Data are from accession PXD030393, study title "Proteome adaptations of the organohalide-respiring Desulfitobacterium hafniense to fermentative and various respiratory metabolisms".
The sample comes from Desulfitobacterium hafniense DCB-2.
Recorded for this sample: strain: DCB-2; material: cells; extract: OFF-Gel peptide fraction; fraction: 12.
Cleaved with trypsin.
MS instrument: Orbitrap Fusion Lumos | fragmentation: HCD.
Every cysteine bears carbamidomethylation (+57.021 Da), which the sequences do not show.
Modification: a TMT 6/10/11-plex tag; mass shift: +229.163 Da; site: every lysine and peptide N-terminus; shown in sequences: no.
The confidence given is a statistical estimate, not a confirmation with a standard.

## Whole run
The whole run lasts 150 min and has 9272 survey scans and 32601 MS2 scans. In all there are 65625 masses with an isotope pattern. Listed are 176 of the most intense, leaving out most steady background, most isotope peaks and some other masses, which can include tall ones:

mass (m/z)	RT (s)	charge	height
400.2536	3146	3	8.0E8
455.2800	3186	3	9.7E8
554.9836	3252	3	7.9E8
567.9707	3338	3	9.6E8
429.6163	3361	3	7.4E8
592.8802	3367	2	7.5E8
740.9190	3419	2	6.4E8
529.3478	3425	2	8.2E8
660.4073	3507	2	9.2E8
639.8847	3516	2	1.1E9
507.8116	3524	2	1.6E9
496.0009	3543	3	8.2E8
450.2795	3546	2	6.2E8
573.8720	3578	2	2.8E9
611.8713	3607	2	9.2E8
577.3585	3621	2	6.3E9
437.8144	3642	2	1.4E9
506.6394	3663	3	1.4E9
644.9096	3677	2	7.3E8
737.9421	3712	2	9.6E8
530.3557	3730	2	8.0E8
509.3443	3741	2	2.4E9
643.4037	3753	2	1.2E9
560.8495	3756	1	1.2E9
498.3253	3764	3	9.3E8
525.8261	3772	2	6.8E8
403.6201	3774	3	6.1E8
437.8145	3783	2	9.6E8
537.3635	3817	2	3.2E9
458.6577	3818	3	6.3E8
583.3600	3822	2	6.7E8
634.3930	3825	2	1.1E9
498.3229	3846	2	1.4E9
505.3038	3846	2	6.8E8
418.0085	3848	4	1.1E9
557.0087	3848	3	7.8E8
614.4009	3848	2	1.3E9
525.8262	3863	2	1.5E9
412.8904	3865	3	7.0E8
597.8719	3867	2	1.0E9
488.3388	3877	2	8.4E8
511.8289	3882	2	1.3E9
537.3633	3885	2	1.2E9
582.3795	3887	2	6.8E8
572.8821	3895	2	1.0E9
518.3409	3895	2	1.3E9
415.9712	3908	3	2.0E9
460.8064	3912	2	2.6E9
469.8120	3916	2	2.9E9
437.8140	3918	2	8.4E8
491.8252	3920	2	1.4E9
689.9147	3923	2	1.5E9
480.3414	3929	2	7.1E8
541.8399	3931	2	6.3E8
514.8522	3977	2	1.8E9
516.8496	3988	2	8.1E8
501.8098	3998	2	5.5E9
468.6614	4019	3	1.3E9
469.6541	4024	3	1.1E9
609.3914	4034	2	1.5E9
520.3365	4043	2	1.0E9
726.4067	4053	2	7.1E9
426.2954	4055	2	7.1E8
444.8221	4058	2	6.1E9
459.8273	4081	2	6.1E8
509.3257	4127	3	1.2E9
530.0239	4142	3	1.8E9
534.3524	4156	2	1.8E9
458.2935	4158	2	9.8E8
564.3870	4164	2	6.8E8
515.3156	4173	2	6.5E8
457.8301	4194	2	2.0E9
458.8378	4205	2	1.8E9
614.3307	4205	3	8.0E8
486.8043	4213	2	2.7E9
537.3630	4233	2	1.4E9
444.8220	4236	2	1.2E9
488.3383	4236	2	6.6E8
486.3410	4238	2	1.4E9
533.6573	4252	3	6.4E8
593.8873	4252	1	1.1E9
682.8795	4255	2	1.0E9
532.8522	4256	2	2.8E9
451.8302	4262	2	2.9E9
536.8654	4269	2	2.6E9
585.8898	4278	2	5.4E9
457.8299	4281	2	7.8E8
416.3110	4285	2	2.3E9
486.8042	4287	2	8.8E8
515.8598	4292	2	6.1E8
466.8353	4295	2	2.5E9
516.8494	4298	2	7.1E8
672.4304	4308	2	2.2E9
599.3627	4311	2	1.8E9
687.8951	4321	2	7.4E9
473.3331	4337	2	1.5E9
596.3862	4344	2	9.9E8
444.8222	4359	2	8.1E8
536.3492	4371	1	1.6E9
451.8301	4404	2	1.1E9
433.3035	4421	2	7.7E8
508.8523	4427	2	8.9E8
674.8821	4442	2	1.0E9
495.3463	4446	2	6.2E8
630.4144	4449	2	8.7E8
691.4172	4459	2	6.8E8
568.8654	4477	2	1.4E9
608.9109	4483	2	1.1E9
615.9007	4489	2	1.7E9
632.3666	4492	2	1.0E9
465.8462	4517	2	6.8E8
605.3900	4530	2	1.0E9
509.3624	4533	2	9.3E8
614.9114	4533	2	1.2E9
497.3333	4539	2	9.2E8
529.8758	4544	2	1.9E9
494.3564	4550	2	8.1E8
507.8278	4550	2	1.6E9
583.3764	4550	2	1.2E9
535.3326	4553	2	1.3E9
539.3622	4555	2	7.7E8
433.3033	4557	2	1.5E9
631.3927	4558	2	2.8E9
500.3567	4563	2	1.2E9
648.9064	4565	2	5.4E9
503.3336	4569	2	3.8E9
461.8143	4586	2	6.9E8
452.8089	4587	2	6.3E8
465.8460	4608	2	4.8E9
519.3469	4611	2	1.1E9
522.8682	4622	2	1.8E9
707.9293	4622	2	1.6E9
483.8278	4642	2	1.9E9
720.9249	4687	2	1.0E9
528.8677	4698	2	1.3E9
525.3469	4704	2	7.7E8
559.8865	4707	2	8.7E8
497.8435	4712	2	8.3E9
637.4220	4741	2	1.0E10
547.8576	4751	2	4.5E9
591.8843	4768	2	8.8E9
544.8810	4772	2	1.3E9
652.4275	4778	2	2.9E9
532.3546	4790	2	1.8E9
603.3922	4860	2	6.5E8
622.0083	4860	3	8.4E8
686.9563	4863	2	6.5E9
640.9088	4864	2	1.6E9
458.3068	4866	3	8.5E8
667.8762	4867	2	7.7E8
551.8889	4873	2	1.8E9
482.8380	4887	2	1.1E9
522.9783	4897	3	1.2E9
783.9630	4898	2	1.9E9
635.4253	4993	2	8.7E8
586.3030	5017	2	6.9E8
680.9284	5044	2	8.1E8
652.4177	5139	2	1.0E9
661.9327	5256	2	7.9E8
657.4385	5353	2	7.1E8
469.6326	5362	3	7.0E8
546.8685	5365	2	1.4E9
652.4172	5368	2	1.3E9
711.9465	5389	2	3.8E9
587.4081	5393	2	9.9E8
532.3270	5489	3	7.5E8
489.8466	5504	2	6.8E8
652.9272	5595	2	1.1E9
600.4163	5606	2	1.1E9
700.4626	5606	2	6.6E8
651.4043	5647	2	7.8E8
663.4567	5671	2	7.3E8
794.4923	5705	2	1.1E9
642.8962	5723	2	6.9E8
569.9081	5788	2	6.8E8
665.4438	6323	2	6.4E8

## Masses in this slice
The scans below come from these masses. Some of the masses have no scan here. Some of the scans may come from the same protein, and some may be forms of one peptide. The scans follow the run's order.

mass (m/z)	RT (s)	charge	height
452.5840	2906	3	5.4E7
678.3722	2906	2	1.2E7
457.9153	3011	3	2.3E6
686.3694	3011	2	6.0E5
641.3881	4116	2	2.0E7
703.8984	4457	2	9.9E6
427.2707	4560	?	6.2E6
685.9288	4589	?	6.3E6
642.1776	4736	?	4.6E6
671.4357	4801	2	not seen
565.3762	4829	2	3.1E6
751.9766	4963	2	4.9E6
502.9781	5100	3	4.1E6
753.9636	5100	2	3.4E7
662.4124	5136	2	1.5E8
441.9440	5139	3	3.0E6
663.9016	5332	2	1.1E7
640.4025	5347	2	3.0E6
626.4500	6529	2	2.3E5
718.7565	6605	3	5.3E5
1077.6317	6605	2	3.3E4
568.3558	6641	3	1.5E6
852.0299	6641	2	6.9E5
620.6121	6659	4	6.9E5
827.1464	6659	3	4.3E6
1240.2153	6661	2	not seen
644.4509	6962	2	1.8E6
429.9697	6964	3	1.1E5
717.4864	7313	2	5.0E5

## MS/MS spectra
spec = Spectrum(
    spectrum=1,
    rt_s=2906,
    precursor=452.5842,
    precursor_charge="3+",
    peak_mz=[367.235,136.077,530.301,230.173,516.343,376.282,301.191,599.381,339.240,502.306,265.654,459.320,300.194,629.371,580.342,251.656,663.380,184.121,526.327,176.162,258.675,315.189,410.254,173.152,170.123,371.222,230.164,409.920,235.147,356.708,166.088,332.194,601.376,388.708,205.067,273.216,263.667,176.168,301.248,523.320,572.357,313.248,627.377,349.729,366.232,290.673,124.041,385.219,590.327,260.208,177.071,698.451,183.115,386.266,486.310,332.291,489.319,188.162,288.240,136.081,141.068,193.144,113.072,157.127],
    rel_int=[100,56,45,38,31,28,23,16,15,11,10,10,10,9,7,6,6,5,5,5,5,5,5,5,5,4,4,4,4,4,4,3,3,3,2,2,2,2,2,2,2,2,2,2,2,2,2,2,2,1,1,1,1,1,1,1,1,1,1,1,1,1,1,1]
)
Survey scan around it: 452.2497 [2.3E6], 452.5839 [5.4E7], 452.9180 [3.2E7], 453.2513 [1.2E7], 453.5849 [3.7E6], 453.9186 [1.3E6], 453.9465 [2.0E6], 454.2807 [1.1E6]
First choice: HYVM[+15.9949]GM[+15.9949]K [confident, 99%]
From: FAD linked oxidase domain protein (Dhaf_4518, B8FWM1)
Annotation:
m/z 367.235: b1
m/z 136.077: imm Y
m/z 530.301: b2
m/z 230.173: whole tag
m/z 516.343: y3-64
m/z 376.282: y1
m/z 339.240: a1
m/z 502.306: a2
m/z 265.654: b2^2
m/z 459.320: y2-64
m/z 629.371: b3
m/z 580.342: y3
m/z 663.380: y4-64
m/z 184.121: b1^2
m/z 258.675: y3-64^2
m/z 315.189: b3^2
m/z 601.376: a3
m/z 388.708: b4^2
m/z 205.067: M[+15.9949]G internal
m/z 523.320: y2
m/z 290.673: y3^2
m/z 177.071: M[+15.9949]G-28 internal

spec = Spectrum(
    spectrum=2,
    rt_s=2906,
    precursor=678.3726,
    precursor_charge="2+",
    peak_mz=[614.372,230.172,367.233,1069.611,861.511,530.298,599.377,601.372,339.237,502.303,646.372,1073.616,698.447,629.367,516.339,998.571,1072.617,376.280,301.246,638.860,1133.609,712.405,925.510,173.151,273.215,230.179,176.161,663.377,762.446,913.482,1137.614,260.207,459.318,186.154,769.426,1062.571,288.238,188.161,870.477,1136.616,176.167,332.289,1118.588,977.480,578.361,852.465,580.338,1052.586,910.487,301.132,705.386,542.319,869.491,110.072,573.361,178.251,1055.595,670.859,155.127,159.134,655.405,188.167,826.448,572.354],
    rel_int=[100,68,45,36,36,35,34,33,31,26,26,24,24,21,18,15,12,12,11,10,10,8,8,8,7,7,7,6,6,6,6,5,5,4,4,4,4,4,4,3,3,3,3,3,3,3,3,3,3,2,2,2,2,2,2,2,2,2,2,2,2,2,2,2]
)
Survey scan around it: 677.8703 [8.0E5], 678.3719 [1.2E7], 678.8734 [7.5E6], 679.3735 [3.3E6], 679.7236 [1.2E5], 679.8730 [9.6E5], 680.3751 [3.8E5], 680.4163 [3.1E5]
Same neutral mass as scan 1, in a different charge state and at about the same time. Shared peaks include that scan's b1, b2, b3, y1 and y3.
First choice: HYVM[+15.9949]GM[+15.9949]K [confident, 99%]
From: FAD linked oxidase domain protein (Dhaf_4518, B8FWM1)
Annotation:
m/z 230.172: whole tag
m/z 367.233: b1
m/z 530.298: b2
m/z 601.372: a3
m/z 339.237: a1
m/z 502.303: a2
m/z 646.372: precursor-64^2
m/z 629.367: b3
m/z 516.339: y3-64
m/z 376.280: y1
m/z 712.405: b4-64
m/z 925.510: y6-64
m/z 663.377: y4-64
m/z 762.446: y5-64
m/z 459.318: y2-64
m/z 769.426: b5-64
m/z 580.338: y3
m/z 110.072: imm H
m/z 826.448: y5

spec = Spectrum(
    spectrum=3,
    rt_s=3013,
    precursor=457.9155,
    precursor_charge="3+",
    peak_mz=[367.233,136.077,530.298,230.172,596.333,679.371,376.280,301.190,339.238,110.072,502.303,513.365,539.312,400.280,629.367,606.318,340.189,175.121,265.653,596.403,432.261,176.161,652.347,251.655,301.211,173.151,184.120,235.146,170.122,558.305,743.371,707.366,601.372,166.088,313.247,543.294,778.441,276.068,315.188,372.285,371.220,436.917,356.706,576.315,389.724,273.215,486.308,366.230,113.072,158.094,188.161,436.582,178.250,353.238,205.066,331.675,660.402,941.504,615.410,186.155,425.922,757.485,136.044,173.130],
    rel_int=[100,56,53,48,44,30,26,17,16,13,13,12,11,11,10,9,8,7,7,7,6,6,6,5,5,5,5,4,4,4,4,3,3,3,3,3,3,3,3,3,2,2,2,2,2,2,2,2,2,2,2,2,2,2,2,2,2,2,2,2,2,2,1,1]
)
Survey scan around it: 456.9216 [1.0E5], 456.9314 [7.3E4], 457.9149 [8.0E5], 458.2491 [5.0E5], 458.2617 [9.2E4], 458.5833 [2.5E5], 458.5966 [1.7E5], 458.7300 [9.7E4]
Compared with scan 1, the neutral mass is about 15.99 Da heavier. Shared peaks include that scan's b1, b1^2, b2, b2^2, b3, b3^2 and y1. Shifted by that mass: scan 1's y2 to 539.312, y3 to 596.333.
First choice: HYVM[+15.9949]GM[+31.9898]K [fairly confident, 90%]
From: FAD linked oxidase domain protein (Dhaf_4518, B8FWM1)
Annotation:
m/z 367.233: b1
m/z 136.077: imm Y
m/z 530.298: b2
m/z 230.172: whole tag
m/z 596.333: y3
m/z 679.371: y4-64
m/z 376.280: y1
m/z 339.238: a1
m/z 110.072: imm H
m/z 502.303: a2
m/z 539.312: y2
m/z 629.367: b3
m/z 265.653: b2^2
m/z 184.120: b1^2
m/z 743.371: y4
m/z 601.372: a3
m/z 778.441: y5-64
m/z 315.188: b3^2
m/z 436.917: precursor-64^3 13C
m/z 436.582: precursor-64^3
m/z 205.066: M[+15.9949]G internal
m/z 941.504: y6-64

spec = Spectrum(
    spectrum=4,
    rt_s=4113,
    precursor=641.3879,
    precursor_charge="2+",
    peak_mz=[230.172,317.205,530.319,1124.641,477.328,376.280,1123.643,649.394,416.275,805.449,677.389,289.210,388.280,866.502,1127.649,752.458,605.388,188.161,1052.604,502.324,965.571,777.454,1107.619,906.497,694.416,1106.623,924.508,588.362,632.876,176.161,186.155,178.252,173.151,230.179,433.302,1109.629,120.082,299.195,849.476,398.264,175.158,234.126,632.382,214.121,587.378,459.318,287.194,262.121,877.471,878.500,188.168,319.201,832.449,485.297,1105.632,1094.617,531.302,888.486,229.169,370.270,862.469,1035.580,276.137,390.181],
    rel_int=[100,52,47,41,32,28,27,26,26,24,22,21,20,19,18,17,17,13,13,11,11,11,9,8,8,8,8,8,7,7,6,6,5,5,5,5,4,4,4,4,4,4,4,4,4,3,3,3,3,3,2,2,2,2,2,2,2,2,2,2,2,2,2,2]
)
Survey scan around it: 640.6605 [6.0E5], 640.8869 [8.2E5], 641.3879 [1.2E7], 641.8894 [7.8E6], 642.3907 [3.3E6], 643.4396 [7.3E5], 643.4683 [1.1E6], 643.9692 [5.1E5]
First choice: SVNFQTK [confident, 99%]
From: Peptidoglycan-binding LysM (Dhaf_2273, B8FSU3)
Annotation:
m/z 230.172: whole tag
m/z 317.205: b1
m/z 530.319: b3
m/z 477.328: y2
m/z 376.280: y1
m/z 649.394: a4
m/z 416.275: b2
m/z 805.449: b5
m/z 677.389: b4
m/z 289.210: a1
m/z 388.280: a2
m/z 866.502: y5
m/z 752.458: y4
m/z 605.388: y3
m/z 502.324: a3
m/z 965.571: y6
m/z 777.454: a5
m/z 906.497: b6
m/z 588.362: y3-17
m/z 632.876: precursor-17^2
m/z 120.082: imm F
m/z 849.476: y5-17
m/z 398.264: b2-18
m/z 234.126: NF-28 internal
m/z 632.382: precursor-18^2
m/z 214.121: VN internal
m/z 587.378: y3-18
m/z 459.318: y2-18
m/z 262.121: NF internal
m/z 878.500: a6
m/z 888.486: b6-18
m/z 276.137: FQ internal
m/z 390.181: NFQ internal

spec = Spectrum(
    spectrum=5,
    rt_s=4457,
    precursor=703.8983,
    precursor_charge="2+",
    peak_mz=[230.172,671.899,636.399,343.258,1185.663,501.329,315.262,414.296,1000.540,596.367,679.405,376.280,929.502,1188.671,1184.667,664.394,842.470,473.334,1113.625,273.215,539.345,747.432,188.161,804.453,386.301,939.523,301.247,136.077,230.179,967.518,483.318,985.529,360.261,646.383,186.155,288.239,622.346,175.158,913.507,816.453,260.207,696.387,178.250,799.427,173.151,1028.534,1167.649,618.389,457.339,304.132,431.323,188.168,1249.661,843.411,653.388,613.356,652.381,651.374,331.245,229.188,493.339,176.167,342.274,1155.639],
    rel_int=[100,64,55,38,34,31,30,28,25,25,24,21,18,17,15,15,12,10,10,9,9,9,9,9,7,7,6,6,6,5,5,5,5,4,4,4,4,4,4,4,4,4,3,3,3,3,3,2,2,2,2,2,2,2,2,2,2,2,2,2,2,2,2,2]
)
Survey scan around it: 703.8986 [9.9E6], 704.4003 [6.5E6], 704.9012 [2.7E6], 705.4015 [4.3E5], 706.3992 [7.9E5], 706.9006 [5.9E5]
First choice: LASYM[+15.9949]GYK [confident, 99%]
From: Chromate transporter (Dhaf_2840, B8FXE5)
Annotation:
m/z 230.172: whole tag
m/z 671.899: precursor-64^2
m/z 636.399: a4
m/z 343.258: b1
m/z 501.329: b3
m/z 315.262: a1
m/z 414.296: b2
m/z 1000.540: y7-64
m/z 596.367: y3
m/z 679.405: y4-64
m/z 376.280: y1
m/z 929.502: y6-64
m/z 664.394: b4
m/z 842.470: y5-64
m/z 473.334: a3
m/z 539.345: y2
m/z 747.432: b5-64
m/z 804.453: b6-64
m/z 386.301: a2
m/z 136.077: imm Y
m/z 967.518: b7-64
m/z 483.318: b3-18
m/z 646.383: b4-18

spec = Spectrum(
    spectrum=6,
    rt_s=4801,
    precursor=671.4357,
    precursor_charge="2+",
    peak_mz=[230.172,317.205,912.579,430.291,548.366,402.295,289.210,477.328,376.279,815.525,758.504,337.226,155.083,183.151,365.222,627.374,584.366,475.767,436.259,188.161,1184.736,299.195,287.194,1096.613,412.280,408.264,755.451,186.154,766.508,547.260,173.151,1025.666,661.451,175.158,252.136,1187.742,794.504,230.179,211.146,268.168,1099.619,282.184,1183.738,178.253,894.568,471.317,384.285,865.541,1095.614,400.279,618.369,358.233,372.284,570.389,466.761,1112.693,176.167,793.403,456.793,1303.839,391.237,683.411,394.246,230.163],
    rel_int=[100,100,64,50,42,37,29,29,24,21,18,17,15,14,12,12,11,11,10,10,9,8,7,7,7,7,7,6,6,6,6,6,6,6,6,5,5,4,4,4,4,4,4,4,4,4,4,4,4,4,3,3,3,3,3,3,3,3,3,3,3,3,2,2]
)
First choice: SLPGPIATK [confident, 99%]
From: Chromate transporter (Dhaf_2840, B8FXE5)
Annotation:
m/z 230.172: whole tag
m/z 317.205: b1
m/z 912.579: y7
m/z 430.291: b2
m/z 548.366: y3
m/z 402.295: a2
m/z 289.210: a1
m/z 477.328: y2
m/z 376.279: y1
m/z 815.525: y6
m/z 758.504: y5
m/z 155.083: PG internal
m/z 183.151: LP-28 internal
m/z 365.222: LPGP internal
m/z 584.366: b4
m/z 436.259: PGPIA internal
m/z 412.280: b2-18
m/z 408.264: y6^2
m/z 766.508: a6
m/z 1025.666: y8
m/z 661.451: y4
m/z 252.136: PGP internal
m/z 794.504: b6
m/z 211.146: LP internal
m/z 268.168: LPG internal
m/z 282.184: PIA internal
m/z 894.568: y7-18
m/z 865.541: b7
m/z 456.793: y7^2

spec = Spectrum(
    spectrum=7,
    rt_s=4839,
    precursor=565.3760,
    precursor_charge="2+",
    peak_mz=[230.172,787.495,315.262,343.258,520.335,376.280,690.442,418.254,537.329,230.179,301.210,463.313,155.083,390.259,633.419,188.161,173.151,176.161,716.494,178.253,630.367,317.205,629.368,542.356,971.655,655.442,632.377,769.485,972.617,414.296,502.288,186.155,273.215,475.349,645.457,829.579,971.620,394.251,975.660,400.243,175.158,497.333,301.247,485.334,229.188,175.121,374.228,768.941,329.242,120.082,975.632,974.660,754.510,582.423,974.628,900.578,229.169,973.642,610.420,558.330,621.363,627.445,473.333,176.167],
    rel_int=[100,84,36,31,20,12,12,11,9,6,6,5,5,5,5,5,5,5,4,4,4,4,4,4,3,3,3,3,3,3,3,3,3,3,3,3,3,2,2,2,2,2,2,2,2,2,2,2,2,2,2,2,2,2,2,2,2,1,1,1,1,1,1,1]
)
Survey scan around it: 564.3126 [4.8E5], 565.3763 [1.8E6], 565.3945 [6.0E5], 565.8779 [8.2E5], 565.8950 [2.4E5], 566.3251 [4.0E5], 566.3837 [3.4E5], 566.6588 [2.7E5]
First choice: IPGIGSK [confident, 99%]
From: 1-deoxy-D-xylulose-5-phosphate synthase (dxs, B8FQ45)
Annotation:
m/z 230.172: whole tag
m/z 787.495: y6
m/z 315.262: a1
m/z 343.258: b1
m/z 520.335: y3
m/z 376.280: y1
m/z 690.442: y5
m/z 463.313: y2
m/z 155.083: PG internal
m/z 633.419: y4
m/z 769.485: y6-18
m/z 394.251: y6^2
m/z 497.333: b3
m/z 582.423: a4
m/z 610.420: b4

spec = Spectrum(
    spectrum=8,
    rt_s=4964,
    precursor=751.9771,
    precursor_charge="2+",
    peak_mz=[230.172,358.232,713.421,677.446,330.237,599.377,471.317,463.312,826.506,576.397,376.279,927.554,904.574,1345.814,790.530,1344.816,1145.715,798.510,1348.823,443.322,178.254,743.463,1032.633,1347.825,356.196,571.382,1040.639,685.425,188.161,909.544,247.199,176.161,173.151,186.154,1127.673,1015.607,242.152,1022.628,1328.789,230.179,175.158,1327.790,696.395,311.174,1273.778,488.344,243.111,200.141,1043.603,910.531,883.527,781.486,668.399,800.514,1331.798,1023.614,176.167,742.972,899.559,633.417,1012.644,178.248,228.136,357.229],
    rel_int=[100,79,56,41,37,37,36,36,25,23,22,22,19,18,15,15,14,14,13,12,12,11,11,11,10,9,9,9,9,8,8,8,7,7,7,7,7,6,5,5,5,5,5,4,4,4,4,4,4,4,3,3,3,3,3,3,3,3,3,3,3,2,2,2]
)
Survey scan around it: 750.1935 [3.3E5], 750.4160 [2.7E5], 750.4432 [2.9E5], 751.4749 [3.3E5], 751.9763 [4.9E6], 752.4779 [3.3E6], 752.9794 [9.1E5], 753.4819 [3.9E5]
First choice: QLQNITLSK [confident, 99%]
From: DUF4309 domain-containing protein (Dhaf_2143, B8FS39)
Annotation:
m/z 230.172: whole tag
m/z 358.232: b1
m/z 713.421: b4
m/z 677.446: y4
m/z 330.237: a1
m/z 599.377: b3
m/z 471.317: b2
m/z 463.312: y2
m/z 826.506: b5
m/z 576.397: y3
m/z 376.279: y1
m/z 927.554: b6
m/z 904.574: y6
m/z 790.530: y5
m/z 1145.715: y8
m/z 798.510: a5
m/z 443.322: a2
m/z 743.463: precursor-17^2
m/z 1032.633: y7
m/z 356.196: LQN internal
m/z 571.382: a3
m/z 1040.639: b7
m/z 685.425: a4
m/z 909.544: b6-18
m/z 1127.673: b8
m/z 1015.607: y7-17
m/z 242.152: LQ internal
m/z 1022.628: b7-18
m/z 696.395: b4-17
m/z 243.111: QN internal
m/z 200.141: NI-28 internal
m/z 910.531: b6-17
m/z 1023.614: b7-17
m/z 742.972: precursor-18^2
m/z 899.559: a6
m/z 1012.644: a7
m/z 228.136: NI internal

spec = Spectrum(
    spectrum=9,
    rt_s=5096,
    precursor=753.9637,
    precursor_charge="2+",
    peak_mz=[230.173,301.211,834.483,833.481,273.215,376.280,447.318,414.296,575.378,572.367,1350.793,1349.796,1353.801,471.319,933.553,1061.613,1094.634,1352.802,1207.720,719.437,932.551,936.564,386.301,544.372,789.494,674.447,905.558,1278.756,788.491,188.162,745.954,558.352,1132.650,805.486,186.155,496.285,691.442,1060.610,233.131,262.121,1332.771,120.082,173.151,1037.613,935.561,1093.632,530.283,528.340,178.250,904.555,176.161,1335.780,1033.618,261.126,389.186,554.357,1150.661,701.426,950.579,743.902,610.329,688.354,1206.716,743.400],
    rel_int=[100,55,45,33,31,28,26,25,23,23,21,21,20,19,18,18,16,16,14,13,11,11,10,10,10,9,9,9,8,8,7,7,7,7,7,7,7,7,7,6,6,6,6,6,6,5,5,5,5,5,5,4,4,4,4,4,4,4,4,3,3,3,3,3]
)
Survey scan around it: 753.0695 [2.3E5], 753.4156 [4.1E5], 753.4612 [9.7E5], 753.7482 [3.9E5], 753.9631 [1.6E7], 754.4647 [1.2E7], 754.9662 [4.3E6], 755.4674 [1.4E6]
First choice: ALGTFNVQAK [confident, 99%]
From: Large ribosomal subunit protein bL9 (rplI, B8G0I9)
Annotation:
m/z 230.173: whole tag
m/z 301.211: b1
m/z 833.481: b6
m/z 273.215: a1
m/z 376.280: y1
m/z 447.318: y2
m/z 414.296: b2
m/z 575.378: y3
m/z 572.367: b4
m/z 471.319: b3
m/z 719.437: b5
m/z 932.551: b7
m/z 386.301: a2
m/z 544.372: a4
m/z 674.447: y4
m/z 788.491: y5
m/z 558.352: y3-17
m/z 805.486: a6
m/z 691.442: a5
m/z 1060.610: b8
m/z 262.121: FN internal
m/z 120.082: imm F
m/z 935.561: y6
m/z 1093.632: y8
m/z 904.555: a7
m/z 554.357: b4-18
m/z 701.426: b5-18
m/z 1206.716: y9

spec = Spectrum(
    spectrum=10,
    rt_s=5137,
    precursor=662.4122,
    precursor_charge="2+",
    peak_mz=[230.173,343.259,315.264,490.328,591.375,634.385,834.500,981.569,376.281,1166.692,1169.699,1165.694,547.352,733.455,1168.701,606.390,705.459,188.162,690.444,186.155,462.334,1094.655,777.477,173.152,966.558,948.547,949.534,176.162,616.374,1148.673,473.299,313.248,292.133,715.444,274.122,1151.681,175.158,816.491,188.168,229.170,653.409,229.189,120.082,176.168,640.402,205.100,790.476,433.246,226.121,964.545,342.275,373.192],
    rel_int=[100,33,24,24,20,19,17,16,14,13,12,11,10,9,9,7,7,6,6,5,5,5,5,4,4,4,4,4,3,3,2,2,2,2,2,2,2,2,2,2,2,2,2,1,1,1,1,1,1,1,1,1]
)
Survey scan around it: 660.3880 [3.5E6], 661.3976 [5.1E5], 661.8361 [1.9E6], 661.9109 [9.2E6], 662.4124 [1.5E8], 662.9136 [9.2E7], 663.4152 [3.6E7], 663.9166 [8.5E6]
First choice: LFGSVTNK [confident, 99%]
From: Large ribosomal subunit protein bL9 (rplI, B8G0I9)
Annotation:
m/z 230.173: whole tag
m/z 343.259: b1
m/z 315.264: a1
m/z 490.328: b2
m/z 591.375: y3
m/z 634.385: b4
m/z 834.500: b6
m/z 981.569: y7
m/z 376.281: y1
m/z 547.352: b3
m/z 733.455: b5
m/z 606.390: a4
m/z 705.459: a5
m/z 690.444: y4
m/z 462.334: a2
m/z 777.477: y5
m/z 948.547: b7
m/z 616.374: b4-18
m/z 473.299: y2-17
m/z 292.133: FGS internal
m/z 715.444: b5-18
m/z 274.122: FGS-18 internal
m/z 816.491: b6-18
m/z 653.409: precursor-18^2
m/z 120.082: imm F
m/z 205.100: FG internal
m/z 964.545: y7-17

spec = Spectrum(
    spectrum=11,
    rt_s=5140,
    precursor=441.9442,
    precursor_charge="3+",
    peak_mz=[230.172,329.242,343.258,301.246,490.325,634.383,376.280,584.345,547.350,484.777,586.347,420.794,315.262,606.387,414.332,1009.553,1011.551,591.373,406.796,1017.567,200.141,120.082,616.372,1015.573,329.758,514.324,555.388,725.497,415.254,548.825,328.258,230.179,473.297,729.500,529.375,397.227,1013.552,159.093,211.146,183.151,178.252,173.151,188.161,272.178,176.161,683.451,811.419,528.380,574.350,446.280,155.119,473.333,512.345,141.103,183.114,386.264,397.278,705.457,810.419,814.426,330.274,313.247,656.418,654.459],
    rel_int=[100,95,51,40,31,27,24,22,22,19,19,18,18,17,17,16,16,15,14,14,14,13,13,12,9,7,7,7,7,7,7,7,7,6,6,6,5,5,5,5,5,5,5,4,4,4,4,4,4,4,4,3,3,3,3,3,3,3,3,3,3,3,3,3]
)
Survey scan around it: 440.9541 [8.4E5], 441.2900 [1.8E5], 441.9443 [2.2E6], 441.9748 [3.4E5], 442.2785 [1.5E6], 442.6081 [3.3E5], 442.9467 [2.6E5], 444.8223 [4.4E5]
The same neutral mass as scan 10, at another charge and at about the same time. The peaks in common include that scan's b1, b2, b3, b4, y1 and y3.
First choice: LFGSVTNK [confident, 98%]
From: Large ribosomal subunit protein bL9 (rplI, B8G0I9)
Annotation:
m/z 230.172: whole tag
m/z 343.258: b1
m/z 490.325: b2
m/z 634.383: b4
m/z 376.280: y1
m/z 547.350: b3
m/z 315.262: a1
m/z 606.387: a4
m/z 591.373: y3
m/z 120.082: imm F
m/z 616.372: b4-18
m/z 473.297: y2-17
m/z 574.350: y3-17

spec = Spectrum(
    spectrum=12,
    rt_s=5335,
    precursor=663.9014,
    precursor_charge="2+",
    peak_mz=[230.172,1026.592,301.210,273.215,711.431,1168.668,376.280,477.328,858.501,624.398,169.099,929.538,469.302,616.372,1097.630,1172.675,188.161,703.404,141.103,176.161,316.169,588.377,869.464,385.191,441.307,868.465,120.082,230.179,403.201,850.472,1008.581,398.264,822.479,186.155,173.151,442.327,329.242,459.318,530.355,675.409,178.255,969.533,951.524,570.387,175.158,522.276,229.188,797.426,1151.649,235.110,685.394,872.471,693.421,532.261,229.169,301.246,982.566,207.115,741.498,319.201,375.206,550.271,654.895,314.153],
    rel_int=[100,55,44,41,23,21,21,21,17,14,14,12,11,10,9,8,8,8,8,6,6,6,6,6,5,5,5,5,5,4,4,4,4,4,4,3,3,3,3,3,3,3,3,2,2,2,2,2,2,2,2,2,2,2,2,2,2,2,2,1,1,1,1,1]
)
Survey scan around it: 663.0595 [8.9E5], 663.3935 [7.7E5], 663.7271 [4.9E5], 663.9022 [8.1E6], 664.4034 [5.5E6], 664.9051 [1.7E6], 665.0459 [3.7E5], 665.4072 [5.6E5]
First choice: APAFSFTK [confident, 99%]
From: Transcriptional regulator, AraC family (Dhaf_2251, B8FSS1)
Annotation:
m/z 230.172: whole tag
m/z 1026.592: y7
m/z 301.210: b1
m/z 273.215: a1
m/z 711.431: y4
m/z 376.280: y1
m/z 477.328: y2
m/z 858.501: y5
m/z 624.398: y3
m/z 169.099: PA internal
m/z 929.538: y6
m/z 469.302: b3
m/z 616.372: b4
m/z 703.404: b5
m/z 141.103: PA-28 internal
m/z 316.169: PAF internal
m/z 588.377: a4
m/z 441.307: a3
m/z 120.082: imm F
m/z 403.201: PAFS internal
m/z 850.472: b6
m/z 1008.581: y7-18
m/z 398.264: b2
m/z 822.479: a6
m/z 459.318: y2-18
m/z 675.409: a5
m/z 951.524: b7
m/z 235.110: FS internal
m/z 685.394: b5-18
m/z 693.421: y4-18
m/z 207.115: FS-28 internal
m/z 550.271: PAFSF internal
m/z 654.895: precursor-18^2

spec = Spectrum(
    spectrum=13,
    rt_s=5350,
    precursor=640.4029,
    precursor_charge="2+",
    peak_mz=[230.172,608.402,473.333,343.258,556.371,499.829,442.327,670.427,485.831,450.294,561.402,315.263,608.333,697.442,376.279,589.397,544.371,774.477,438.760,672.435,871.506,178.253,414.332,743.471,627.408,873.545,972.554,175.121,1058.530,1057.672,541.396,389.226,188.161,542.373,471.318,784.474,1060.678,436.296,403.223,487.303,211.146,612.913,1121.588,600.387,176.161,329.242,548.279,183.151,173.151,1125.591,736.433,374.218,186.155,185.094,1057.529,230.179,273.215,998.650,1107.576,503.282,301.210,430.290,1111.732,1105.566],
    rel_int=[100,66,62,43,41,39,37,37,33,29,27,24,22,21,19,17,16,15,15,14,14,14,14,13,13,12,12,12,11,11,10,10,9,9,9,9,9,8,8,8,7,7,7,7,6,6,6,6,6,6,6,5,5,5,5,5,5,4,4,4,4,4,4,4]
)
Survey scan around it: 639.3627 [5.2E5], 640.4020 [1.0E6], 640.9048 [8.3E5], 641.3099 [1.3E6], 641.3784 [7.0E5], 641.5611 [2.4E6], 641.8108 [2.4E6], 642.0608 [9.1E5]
First choice: LVFM[+15.9949]APK [confident, 99%]
From: 1-deoxy-D-xylulose-5-phosphate synthase (dxs, B8FQ45)
Annotation:
m/z 230.172: whole tag
m/z 608.402: precursor-64^2
m/z 473.333: y2
m/z 343.258: b1
m/z 442.327: b2
m/z 561.402: a3
m/z 315.263: a1
m/z 376.279: y1
m/z 589.397: b3
m/z 544.371: y3
m/z 774.477: y5-64
m/z 672.435: b4-64
m/z 414.332: a2
m/z 743.471: b5-64
m/z 627.408: y4-64
m/z 873.545: y6-64
m/z 736.433: b4

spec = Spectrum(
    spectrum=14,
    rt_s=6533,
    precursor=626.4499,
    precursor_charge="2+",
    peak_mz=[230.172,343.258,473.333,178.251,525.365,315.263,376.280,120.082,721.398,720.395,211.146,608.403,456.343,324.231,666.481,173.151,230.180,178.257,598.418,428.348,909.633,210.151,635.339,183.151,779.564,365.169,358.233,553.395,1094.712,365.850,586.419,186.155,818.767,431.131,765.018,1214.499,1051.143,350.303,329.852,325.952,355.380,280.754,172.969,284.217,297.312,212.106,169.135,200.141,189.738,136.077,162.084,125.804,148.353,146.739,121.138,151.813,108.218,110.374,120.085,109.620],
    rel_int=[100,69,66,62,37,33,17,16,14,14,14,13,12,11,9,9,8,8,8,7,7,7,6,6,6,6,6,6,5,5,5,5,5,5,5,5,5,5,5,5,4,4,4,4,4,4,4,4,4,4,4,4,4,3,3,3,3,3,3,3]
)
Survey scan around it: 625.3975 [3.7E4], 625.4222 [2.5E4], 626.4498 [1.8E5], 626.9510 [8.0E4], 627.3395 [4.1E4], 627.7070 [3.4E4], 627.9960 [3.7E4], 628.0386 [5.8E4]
First choice: LPIIIPK [tentative, 55%]; other [tentative, 45%]
From: Cell envelope-related transcriptional attenuator (Dhaf_3430, B8FPL6), if the peptide is right
Annotation:
m/z 230.172: whole tag
m/z 343.258: b1
m/z 473.333: y2
m/z 315.263: a1
m/z 376.280: y1
m/z 324.231: PII internal
m/z 666.481: b4
m/z 779.564: b5
m/z 553.395: b3
m/z 586.419: y3

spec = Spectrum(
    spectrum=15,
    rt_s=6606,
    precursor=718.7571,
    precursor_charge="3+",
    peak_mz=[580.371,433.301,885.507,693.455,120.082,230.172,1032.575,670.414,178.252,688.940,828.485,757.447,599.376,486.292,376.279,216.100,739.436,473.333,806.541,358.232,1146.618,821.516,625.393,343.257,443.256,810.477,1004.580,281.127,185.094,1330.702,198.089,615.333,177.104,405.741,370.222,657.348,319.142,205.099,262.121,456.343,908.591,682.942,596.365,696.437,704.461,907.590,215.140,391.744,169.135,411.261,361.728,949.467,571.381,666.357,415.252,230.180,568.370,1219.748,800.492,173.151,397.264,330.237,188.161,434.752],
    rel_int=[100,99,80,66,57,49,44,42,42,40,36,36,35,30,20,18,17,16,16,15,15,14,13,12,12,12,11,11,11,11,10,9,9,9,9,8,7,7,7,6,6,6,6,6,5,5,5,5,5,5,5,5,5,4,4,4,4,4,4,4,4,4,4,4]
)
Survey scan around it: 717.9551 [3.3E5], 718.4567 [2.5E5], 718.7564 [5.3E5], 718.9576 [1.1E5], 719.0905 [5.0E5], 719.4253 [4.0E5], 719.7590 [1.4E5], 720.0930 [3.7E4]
First choice: QQLASAGFNTTILFGK [confident, 99%]
From: DUF362 domain-containing protein (Dhaf_0920, B8FY96)
Annotation:
m/z 580.371: y3
m/z 433.301: y2
m/z 885.507: b7
m/z 693.455: y4
m/z 120.082: imm F
m/z 230.172: whole tag
m/z 1032.575: b8
m/z 670.414: b4
m/z 828.485: b6
m/z 757.447: b5
m/z 599.376: b3
m/z 486.292: b2
m/z 376.279: y1
m/z 216.100: NT internal
m/z 739.436: b5-18
m/z 806.541: y5
m/z 358.232: b1
m/z 1146.618: b9
m/z 810.477: b6-18
m/z 1004.580: a8
m/z 1330.702: b11-18
m/z 198.089: NT-18 internal
m/z 177.104: GF-28 internal
m/z 319.142: GFN internal
m/z 205.099: GF internal
m/z 262.121: FN internal
m/z 907.590: y6
m/z 215.140: TI internal
m/z 571.381: a3
m/z 800.492: a6
m/z 330.237: a1

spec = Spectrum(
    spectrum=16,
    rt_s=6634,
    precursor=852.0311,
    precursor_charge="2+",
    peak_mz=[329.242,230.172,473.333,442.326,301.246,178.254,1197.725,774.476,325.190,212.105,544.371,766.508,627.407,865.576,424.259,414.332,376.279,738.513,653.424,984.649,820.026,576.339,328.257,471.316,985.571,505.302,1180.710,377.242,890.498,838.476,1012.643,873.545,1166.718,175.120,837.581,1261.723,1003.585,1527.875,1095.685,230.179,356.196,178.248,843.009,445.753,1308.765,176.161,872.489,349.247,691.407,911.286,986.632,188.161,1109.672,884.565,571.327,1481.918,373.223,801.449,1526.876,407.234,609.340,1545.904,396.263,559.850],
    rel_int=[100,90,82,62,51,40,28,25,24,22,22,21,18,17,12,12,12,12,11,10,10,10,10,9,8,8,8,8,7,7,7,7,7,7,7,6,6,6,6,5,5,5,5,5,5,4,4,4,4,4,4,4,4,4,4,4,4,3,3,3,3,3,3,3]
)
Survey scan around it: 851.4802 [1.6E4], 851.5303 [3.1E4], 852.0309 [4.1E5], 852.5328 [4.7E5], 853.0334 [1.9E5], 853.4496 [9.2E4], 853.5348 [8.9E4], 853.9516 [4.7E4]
Compared with scan 13, this peptide measures about 423.26 Da heavier. Recurring here: scan 13's y1, y2 and y3. Shifted by that mass: that scan's b1 to 766.508 (b5 here), b2 to 865.576 (b6 here), b3 to 1012.643 (b7 here).
First choice: VIPNLVFM[+15.9949]APK [confident, 99%]
From: 1-deoxy-D-xylulose-5-phosphate synthase (dxs, B8FQ45)
Annotation:
m/z 329.242: b1
m/z 230.172: whole tag
m/z 473.333: y2
m/z 442.326: b2
m/z 301.246: a1
m/z 1197.725: y9-64
m/z 774.476: y5-64
m/z 325.190: IPN internal
m/z 212.105: PN internal
m/z 544.371: y3
m/z 766.508: b5
m/z 627.407: y4-64
m/z 865.576: b6
m/z 424.259: PNLV internal
m/z 414.332: a2
m/z 376.279: y1
m/z 738.513: a5
m/z 653.424: b4
m/z 984.649: a7
m/z 820.026: precursor-64^2
m/z 838.476: y5
m/z 1012.643: b7
m/z 873.545: y6-64
m/z 1166.718: b9-64
m/z 837.581: a6
m/z 1261.723: y9
m/z 1095.685: b8-64
m/z 691.407: y4
m/z 986.632: y7-64
m/z 571.327: PNLVF internal

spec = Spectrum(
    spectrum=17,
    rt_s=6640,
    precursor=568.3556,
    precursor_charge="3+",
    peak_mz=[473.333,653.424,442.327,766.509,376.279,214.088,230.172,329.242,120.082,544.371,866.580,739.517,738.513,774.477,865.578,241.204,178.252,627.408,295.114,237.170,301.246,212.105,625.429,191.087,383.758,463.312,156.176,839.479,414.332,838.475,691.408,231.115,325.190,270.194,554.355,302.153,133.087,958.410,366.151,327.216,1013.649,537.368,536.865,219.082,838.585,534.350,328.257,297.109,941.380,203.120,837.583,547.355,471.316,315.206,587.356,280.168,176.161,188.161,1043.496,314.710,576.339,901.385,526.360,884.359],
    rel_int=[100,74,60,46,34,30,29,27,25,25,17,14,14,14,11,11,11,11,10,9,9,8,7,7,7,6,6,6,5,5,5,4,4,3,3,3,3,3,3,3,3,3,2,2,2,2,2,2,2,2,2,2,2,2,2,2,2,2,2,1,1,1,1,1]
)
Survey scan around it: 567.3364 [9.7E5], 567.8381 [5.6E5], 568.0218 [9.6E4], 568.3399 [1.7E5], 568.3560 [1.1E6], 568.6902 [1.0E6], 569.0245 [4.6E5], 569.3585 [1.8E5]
Same neutral mass as scan 16, at another charge and at about the same time. The peaks in common include scan 16's b4, b5, b6, y1, y2, y3, y4 and y5.
First choice: VIPNLVFM[+15.9949]APK [confident, 99%]
From: 1-deoxy-D-xylulose-5-phosphate synthase (dxs, B8FQ45)
Annotation:
m/z 473.333: y2
m/z 653.424: b4
m/z 442.327: b2
m/z 766.509: b5
m/z 376.279: y1
m/z 230.172: whole tag
m/z 329.242: b1
m/z 120.082: imm F
m/z 544.371: y3
m/z 738.513: a5
m/z 774.477: y5-64
m/z 865.578: b6
m/z 627.408: y4-64
m/z 295.114: FM[+15.9949] internal
m/z 237.170: y2^2
m/z 301.246: a1
m/z 212.105: PN internal
m/z 625.429: a4
m/z 191.087: M[+15.9949]A-28 internal
m/z 414.332: a2
m/z 838.475: y5
m/z 691.408: y4
m/z 325.190: IPN internal
m/z 366.151: FM[+15.9949]A internal
m/z 219.082: M[+15.9949]A internal
m/z 837.583: a6
m/z 526.360: y3-18

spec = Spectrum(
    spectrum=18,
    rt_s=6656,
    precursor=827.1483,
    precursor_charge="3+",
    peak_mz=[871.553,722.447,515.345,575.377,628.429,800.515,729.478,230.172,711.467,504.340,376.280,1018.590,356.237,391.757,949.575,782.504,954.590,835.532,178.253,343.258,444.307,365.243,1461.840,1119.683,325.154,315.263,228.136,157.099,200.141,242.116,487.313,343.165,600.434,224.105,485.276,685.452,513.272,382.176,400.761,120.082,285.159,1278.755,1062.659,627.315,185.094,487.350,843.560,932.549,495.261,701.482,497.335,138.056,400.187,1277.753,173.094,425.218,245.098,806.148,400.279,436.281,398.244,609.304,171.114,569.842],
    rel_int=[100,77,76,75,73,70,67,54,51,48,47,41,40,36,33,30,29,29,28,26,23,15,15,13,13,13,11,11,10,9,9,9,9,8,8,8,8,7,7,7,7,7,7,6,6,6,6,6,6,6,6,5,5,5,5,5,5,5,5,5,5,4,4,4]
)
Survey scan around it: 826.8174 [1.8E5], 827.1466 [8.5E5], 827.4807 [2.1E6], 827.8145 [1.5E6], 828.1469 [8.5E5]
First choice: ITAITAAM[+15.9949]PSGTGLNLFAQK [confident, 99%]
From: 1-deoxy-D-xylulose-5-phosphate synthase (dxs, B8FQ45)
Annotation:
m/z 871.553: b7
m/z 722.447: y4
m/z 515.345: b3
m/z 575.377: y3
m/z 628.429: b4
m/z 800.515: b6
m/z 729.478: b5
m/z 230.172: whole tag
m/z 711.467: b5-18
m/z 504.340: y2
m/z 376.280: y1
m/z 1018.590: b8
m/z 949.575: y6
m/z 782.504: b6-18
m/z 954.590: b8-64
m/z 835.532: y5
m/z 343.258: b1
m/z 444.307: b2
m/z 1461.840: y12
m/z 1119.683: y8
m/z 315.263: a1
m/z 228.136: LN internal
m/z 157.099: PS-28 internal
m/z 200.141: LN-28 internal
m/z 242.116: PSG internal
m/z 487.313: y2-17
m/z 343.165: PSGT internal
m/z 600.434: a4
m/z 224.105: PSG-18 internal
m/z 513.272: PSGTGL internal
m/z 120.082: imm F
m/z 285.159: GLN internal
m/z 1278.755: y10 13C
m/z 1062.659: y7
m/z 185.094: PS internal
m/z 487.350: a3
m/z 843.560: a7
m/z 932.549: y6-17
m/z 701.482: a5
m/z 497.335: b3-18
m/z 400.187: PSGTG internal
m/z 1277.753: y10
m/z 173.094: TA internal
m/z 245.098: M[+15.9949]P internal
m/z 398.244: GLNL internal
m/z 171.114: GL internal

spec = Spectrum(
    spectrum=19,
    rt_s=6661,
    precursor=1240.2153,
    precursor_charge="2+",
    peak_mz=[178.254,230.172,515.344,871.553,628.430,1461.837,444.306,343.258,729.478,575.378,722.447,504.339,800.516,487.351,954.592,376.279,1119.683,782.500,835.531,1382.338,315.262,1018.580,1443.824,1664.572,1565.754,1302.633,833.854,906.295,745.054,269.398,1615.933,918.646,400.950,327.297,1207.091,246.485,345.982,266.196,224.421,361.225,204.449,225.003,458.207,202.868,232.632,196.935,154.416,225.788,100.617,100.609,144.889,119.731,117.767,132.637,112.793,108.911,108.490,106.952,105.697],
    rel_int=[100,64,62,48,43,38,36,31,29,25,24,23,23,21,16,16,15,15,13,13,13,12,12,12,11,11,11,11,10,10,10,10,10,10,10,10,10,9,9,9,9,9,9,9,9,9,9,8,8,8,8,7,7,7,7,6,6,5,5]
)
The same neutral mass as scan 18, in a different charge state and at about the same time. Recurring here: scan 18's b7, y1, y2, y3, y4, y5, y8 and y12.
First choice: ITAITAAM[+15.9949]PSGTGLNLFAQK [confident, 99%]
From: 1-deoxy-D-xylulose-5-phosphate synthase (dxs, B8FQ45)
Annotation:
m/z 230.172: whole tag
m/z 515.344: b3
m/z 871.553: b7
m/z 628.430: b4
m/z 1461.837: y12
m/z 444.306: b2
m/z 343.258: b1
m/z 729.478: b5
m/z 575.378: y3
m/z 722.447: y4
m/z 504.339: y2
m/z 800.516: b6
m/z 487.351: a3
m/z 954.592: b8-64
m/z 376.279: y1
m/z 1119.683: y8
m/z 782.500: b6-18
m/z 835.531: y5
m/z 315.262: a1
m/z 1443.824: y12-18

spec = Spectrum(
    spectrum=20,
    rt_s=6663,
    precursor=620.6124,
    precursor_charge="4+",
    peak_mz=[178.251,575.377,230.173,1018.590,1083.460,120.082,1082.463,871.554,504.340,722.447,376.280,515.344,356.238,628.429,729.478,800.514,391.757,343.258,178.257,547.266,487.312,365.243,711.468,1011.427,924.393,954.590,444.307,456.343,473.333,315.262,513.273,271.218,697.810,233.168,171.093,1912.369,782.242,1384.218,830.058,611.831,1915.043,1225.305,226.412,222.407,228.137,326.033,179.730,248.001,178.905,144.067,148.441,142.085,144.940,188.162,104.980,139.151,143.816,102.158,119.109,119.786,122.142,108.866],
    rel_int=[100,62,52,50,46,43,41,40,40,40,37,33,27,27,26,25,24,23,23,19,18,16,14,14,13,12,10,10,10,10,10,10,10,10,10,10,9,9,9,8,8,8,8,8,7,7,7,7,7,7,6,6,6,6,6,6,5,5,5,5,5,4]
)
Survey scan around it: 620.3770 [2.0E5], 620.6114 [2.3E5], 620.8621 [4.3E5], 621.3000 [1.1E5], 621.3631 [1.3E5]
Same neutral mass as scan 18, at another charge and at about the same time. Shared peaks include scan 18's b5, b6, b7, b8, y1, y2, y3 and y4.
First choice: ITAITAAM[+15.9949]PSGTGLNLFAQK [confident, 99%]
From: 1-deoxy-D-xylulose-5-phosphate synthase (dxs, B8FQ45)
Annotation:
m/z 575.377: y3
m/z 230.173: whole tag
m/z 1018.590: b8
m/z 120.082: imm F
m/z 871.554: b7
m/z 504.340: y2
m/z 722.447: y4
m/z 376.280: y1
m/z 515.344: b3
m/z 628.429: b4
m/z 729.478: b5
m/z 800.514: b6
m/z 343.258: b1
m/z 487.312: y2-17
m/z 711.468: b5-18
m/z 954.590: b8-64
m/z 444.307: b2
m/z 315.262: a1
m/z 513.273: PSGTGL internal
m/z 228.137: LN internal

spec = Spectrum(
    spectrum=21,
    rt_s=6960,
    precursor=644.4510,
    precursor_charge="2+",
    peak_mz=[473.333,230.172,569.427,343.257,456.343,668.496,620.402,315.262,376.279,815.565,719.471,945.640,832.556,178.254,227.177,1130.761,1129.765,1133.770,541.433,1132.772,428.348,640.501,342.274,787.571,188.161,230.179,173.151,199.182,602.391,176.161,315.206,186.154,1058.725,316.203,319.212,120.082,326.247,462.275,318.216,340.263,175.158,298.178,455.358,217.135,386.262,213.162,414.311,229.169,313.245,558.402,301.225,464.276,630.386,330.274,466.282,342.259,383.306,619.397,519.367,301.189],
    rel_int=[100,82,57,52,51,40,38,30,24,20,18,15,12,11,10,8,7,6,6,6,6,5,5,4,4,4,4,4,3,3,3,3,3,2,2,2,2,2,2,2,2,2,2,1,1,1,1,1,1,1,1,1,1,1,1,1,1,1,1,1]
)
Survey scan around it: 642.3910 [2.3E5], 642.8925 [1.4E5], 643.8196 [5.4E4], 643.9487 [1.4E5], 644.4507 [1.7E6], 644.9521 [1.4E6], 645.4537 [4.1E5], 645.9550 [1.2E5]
First choice: ILLVFPK [confident, 99%]
From: DUF4309 domain-containing protein (Dhaf_2143, B8FS39)
Annotation:
m/z 473.333: y2
m/z 230.172: whole tag
m/z 569.427: b3
m/z 343.257: b1
m/z 456.343: b2
m/z 668.496: b4
m/z 620.402: y3
m/z 315.262: a1
m/z 376.279: y1
m/z 815.565: b5
m/z 719.471: y4
m/z 945.640: y6
m/z 832.556: y5
m/z 227.177: LL internal
m/z 541.433: a3
m/z 428.348: a2
m/z 640.501: a4
m/z 787.571: a5
m/z 199.182: LL-28 internal
m/z 602.391: y3-18
m/z 120.082: imm F
m/z 326.247: LLV internal
m/z 213.162: LV internal

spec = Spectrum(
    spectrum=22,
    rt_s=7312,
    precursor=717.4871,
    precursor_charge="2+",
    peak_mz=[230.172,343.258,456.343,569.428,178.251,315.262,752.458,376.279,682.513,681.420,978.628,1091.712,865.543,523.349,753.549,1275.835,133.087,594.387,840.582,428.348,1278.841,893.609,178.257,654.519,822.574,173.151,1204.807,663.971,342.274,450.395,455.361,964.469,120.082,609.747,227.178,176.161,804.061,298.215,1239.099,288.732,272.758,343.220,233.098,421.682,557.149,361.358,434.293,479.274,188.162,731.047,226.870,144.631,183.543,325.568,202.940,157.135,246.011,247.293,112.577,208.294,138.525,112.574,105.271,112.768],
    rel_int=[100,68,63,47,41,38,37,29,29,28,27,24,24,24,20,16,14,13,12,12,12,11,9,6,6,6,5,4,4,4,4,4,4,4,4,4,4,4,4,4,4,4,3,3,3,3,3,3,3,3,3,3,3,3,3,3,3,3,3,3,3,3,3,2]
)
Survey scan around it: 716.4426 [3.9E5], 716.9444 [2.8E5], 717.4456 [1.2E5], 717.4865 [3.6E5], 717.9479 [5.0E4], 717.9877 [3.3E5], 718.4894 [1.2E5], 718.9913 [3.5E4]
First choice: LILLASAFK [confident, 99%]
From: DUF362 domain-containing protein (Dhaf_0920, B8FY96)
Annotation:
m/z 230.172: whole tag
m/z 343.258: b1
m/z 456.343: b2
m/z 569.428: b3
m/z 315.262: a1
m/z 752.458: y5
m/z 376.279: y1
m/z 682.513: b4
m/z 681.420: y4
m/z 978.628: y7
m/z 1091.712: y8
m/z 865.543: y6
m/z 523.349: y2
m/z 753.549: b5
m/z 594.387: y3
m/z 840.582: b6
m/z 428.348: a2
m/z 893.609: b7-18
m/z 654.519: a4
m/z 822.574: b6-18
m/z 120.082: imm F
m/z 227.178: IL internal
m/z 298.215: LLA internal

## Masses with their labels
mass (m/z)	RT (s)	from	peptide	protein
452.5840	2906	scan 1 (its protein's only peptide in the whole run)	HYVM[+15.9949]GM[+15.9949]K	FAD linked oxidase domain protein (B8FWM1) (rests on one peptide)
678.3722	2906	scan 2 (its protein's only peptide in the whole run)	HYVM[+15.9949]GM[+15.9949]K	FAD linked oxidase domain protein (B8FWM1) (rests on one peptide)
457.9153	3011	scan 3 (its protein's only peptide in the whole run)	HYVM[+15.9949]GM[+31.9898]K	FAD linked oxidase domain protein (B8FWM1) (rests on one peptide)
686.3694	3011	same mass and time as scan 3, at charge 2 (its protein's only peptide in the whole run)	HYVM[+15.9949]GM[+31.9898]K	FAD linked oxidase domain protein (B8FWM1) (rests on one peptide)
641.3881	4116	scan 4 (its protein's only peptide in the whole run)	SVNFQTK	Peptidoglycan-binding LysM (B8FSU3) (rests on one peptide)
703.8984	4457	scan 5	LASYM[+15.9949]GYK	Chromate transporter (B8FXE5)
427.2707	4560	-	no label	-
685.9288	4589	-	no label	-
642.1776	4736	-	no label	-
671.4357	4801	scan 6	SLPGPIATK	Chromate transporter (B8FXE5)
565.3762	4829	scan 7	IPGIGSK	dxs
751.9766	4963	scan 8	QLQNITLSK	DUF4309 domain-containing protein (B8FS39)
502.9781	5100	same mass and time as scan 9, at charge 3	ALGTFNVQAK	rplI
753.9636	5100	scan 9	ALGTFNVQAK	rplI
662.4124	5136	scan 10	LFGSVTNK	rplI
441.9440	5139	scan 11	LFGSVTNK	rplI
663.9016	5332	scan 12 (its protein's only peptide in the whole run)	APAFSFTK	Transcriptional regulator, AraC family (B8FSS1) (rests on one peptide)
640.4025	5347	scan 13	LVFM[+15.9949]APK	dxs
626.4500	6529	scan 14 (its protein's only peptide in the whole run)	LPIIIPK (uncertain)	Cell envelope-related transcriptional attenuator (B8FPL6), if the peptide is right (rests on one peptide)
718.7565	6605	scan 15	QQLASAGFNTTILFGK	DUF362 domain-containing protein (B8FY96)
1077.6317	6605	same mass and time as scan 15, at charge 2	QQLASAGFNTTILFGK	DUF362 domain-containing protein (B8FY96)
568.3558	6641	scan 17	VIPNLVFM[+15.9949]APK	dxs
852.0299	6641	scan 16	VIPNLVFM[+15.9949]APK	dxs
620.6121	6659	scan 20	ITAITAAM[+15.9949]PSGTGLNLFAQK	dxs
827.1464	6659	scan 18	ITAITAAM[+15.9949]PSGTGLNLFAQK	dxs
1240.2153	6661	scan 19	ITAITAAM[+15.9949]PSGTGLNLFAQK	dxs
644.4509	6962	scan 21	ILLVFPK	DUF4309 domain-containing protein (B8FS39)
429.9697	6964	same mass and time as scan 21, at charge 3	ILLVFPK	DUF4309 domain-containing protein (B8FS39)
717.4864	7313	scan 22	LILLASAFK	DUF362 domain-containing protein (B8FY96)

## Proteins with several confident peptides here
- Scans 5 and 6: 2 peptides of Chromate transporter (Dhaf_2840, B8FXE5). These scans cover residues 55-71 of its 180 residues.
- Scans 7, 13, 16, 17, 18, 19 and 20: 4 peptides of 1-deoxy-D-xylulose-5-phosphate synthase (dxs, B8FQ45). These scans cover residues 212-218, 335-354 and 438-448 of its 631 residues.
- Scans 8 and 21: 2 peptides of DUF4309 domain-containing protein (Dhaf_2143, B8FS39). These scans cover residues 153-161 and 191-197 of its 230 residues.
- Scans 9, 10 and 11: 2 peptides of Large ribosomal subunit protein bL9 (rplI, B8G0I9). These scans cover residues 89-96 and 123-132 of its 148 residues.
- Scans 15 and 22: 2 peptides of DUF362 domain-containing protein (Dhaf_0920, B8FY96). These scans cover residues 327-335 and 349-364 of its 433 residues.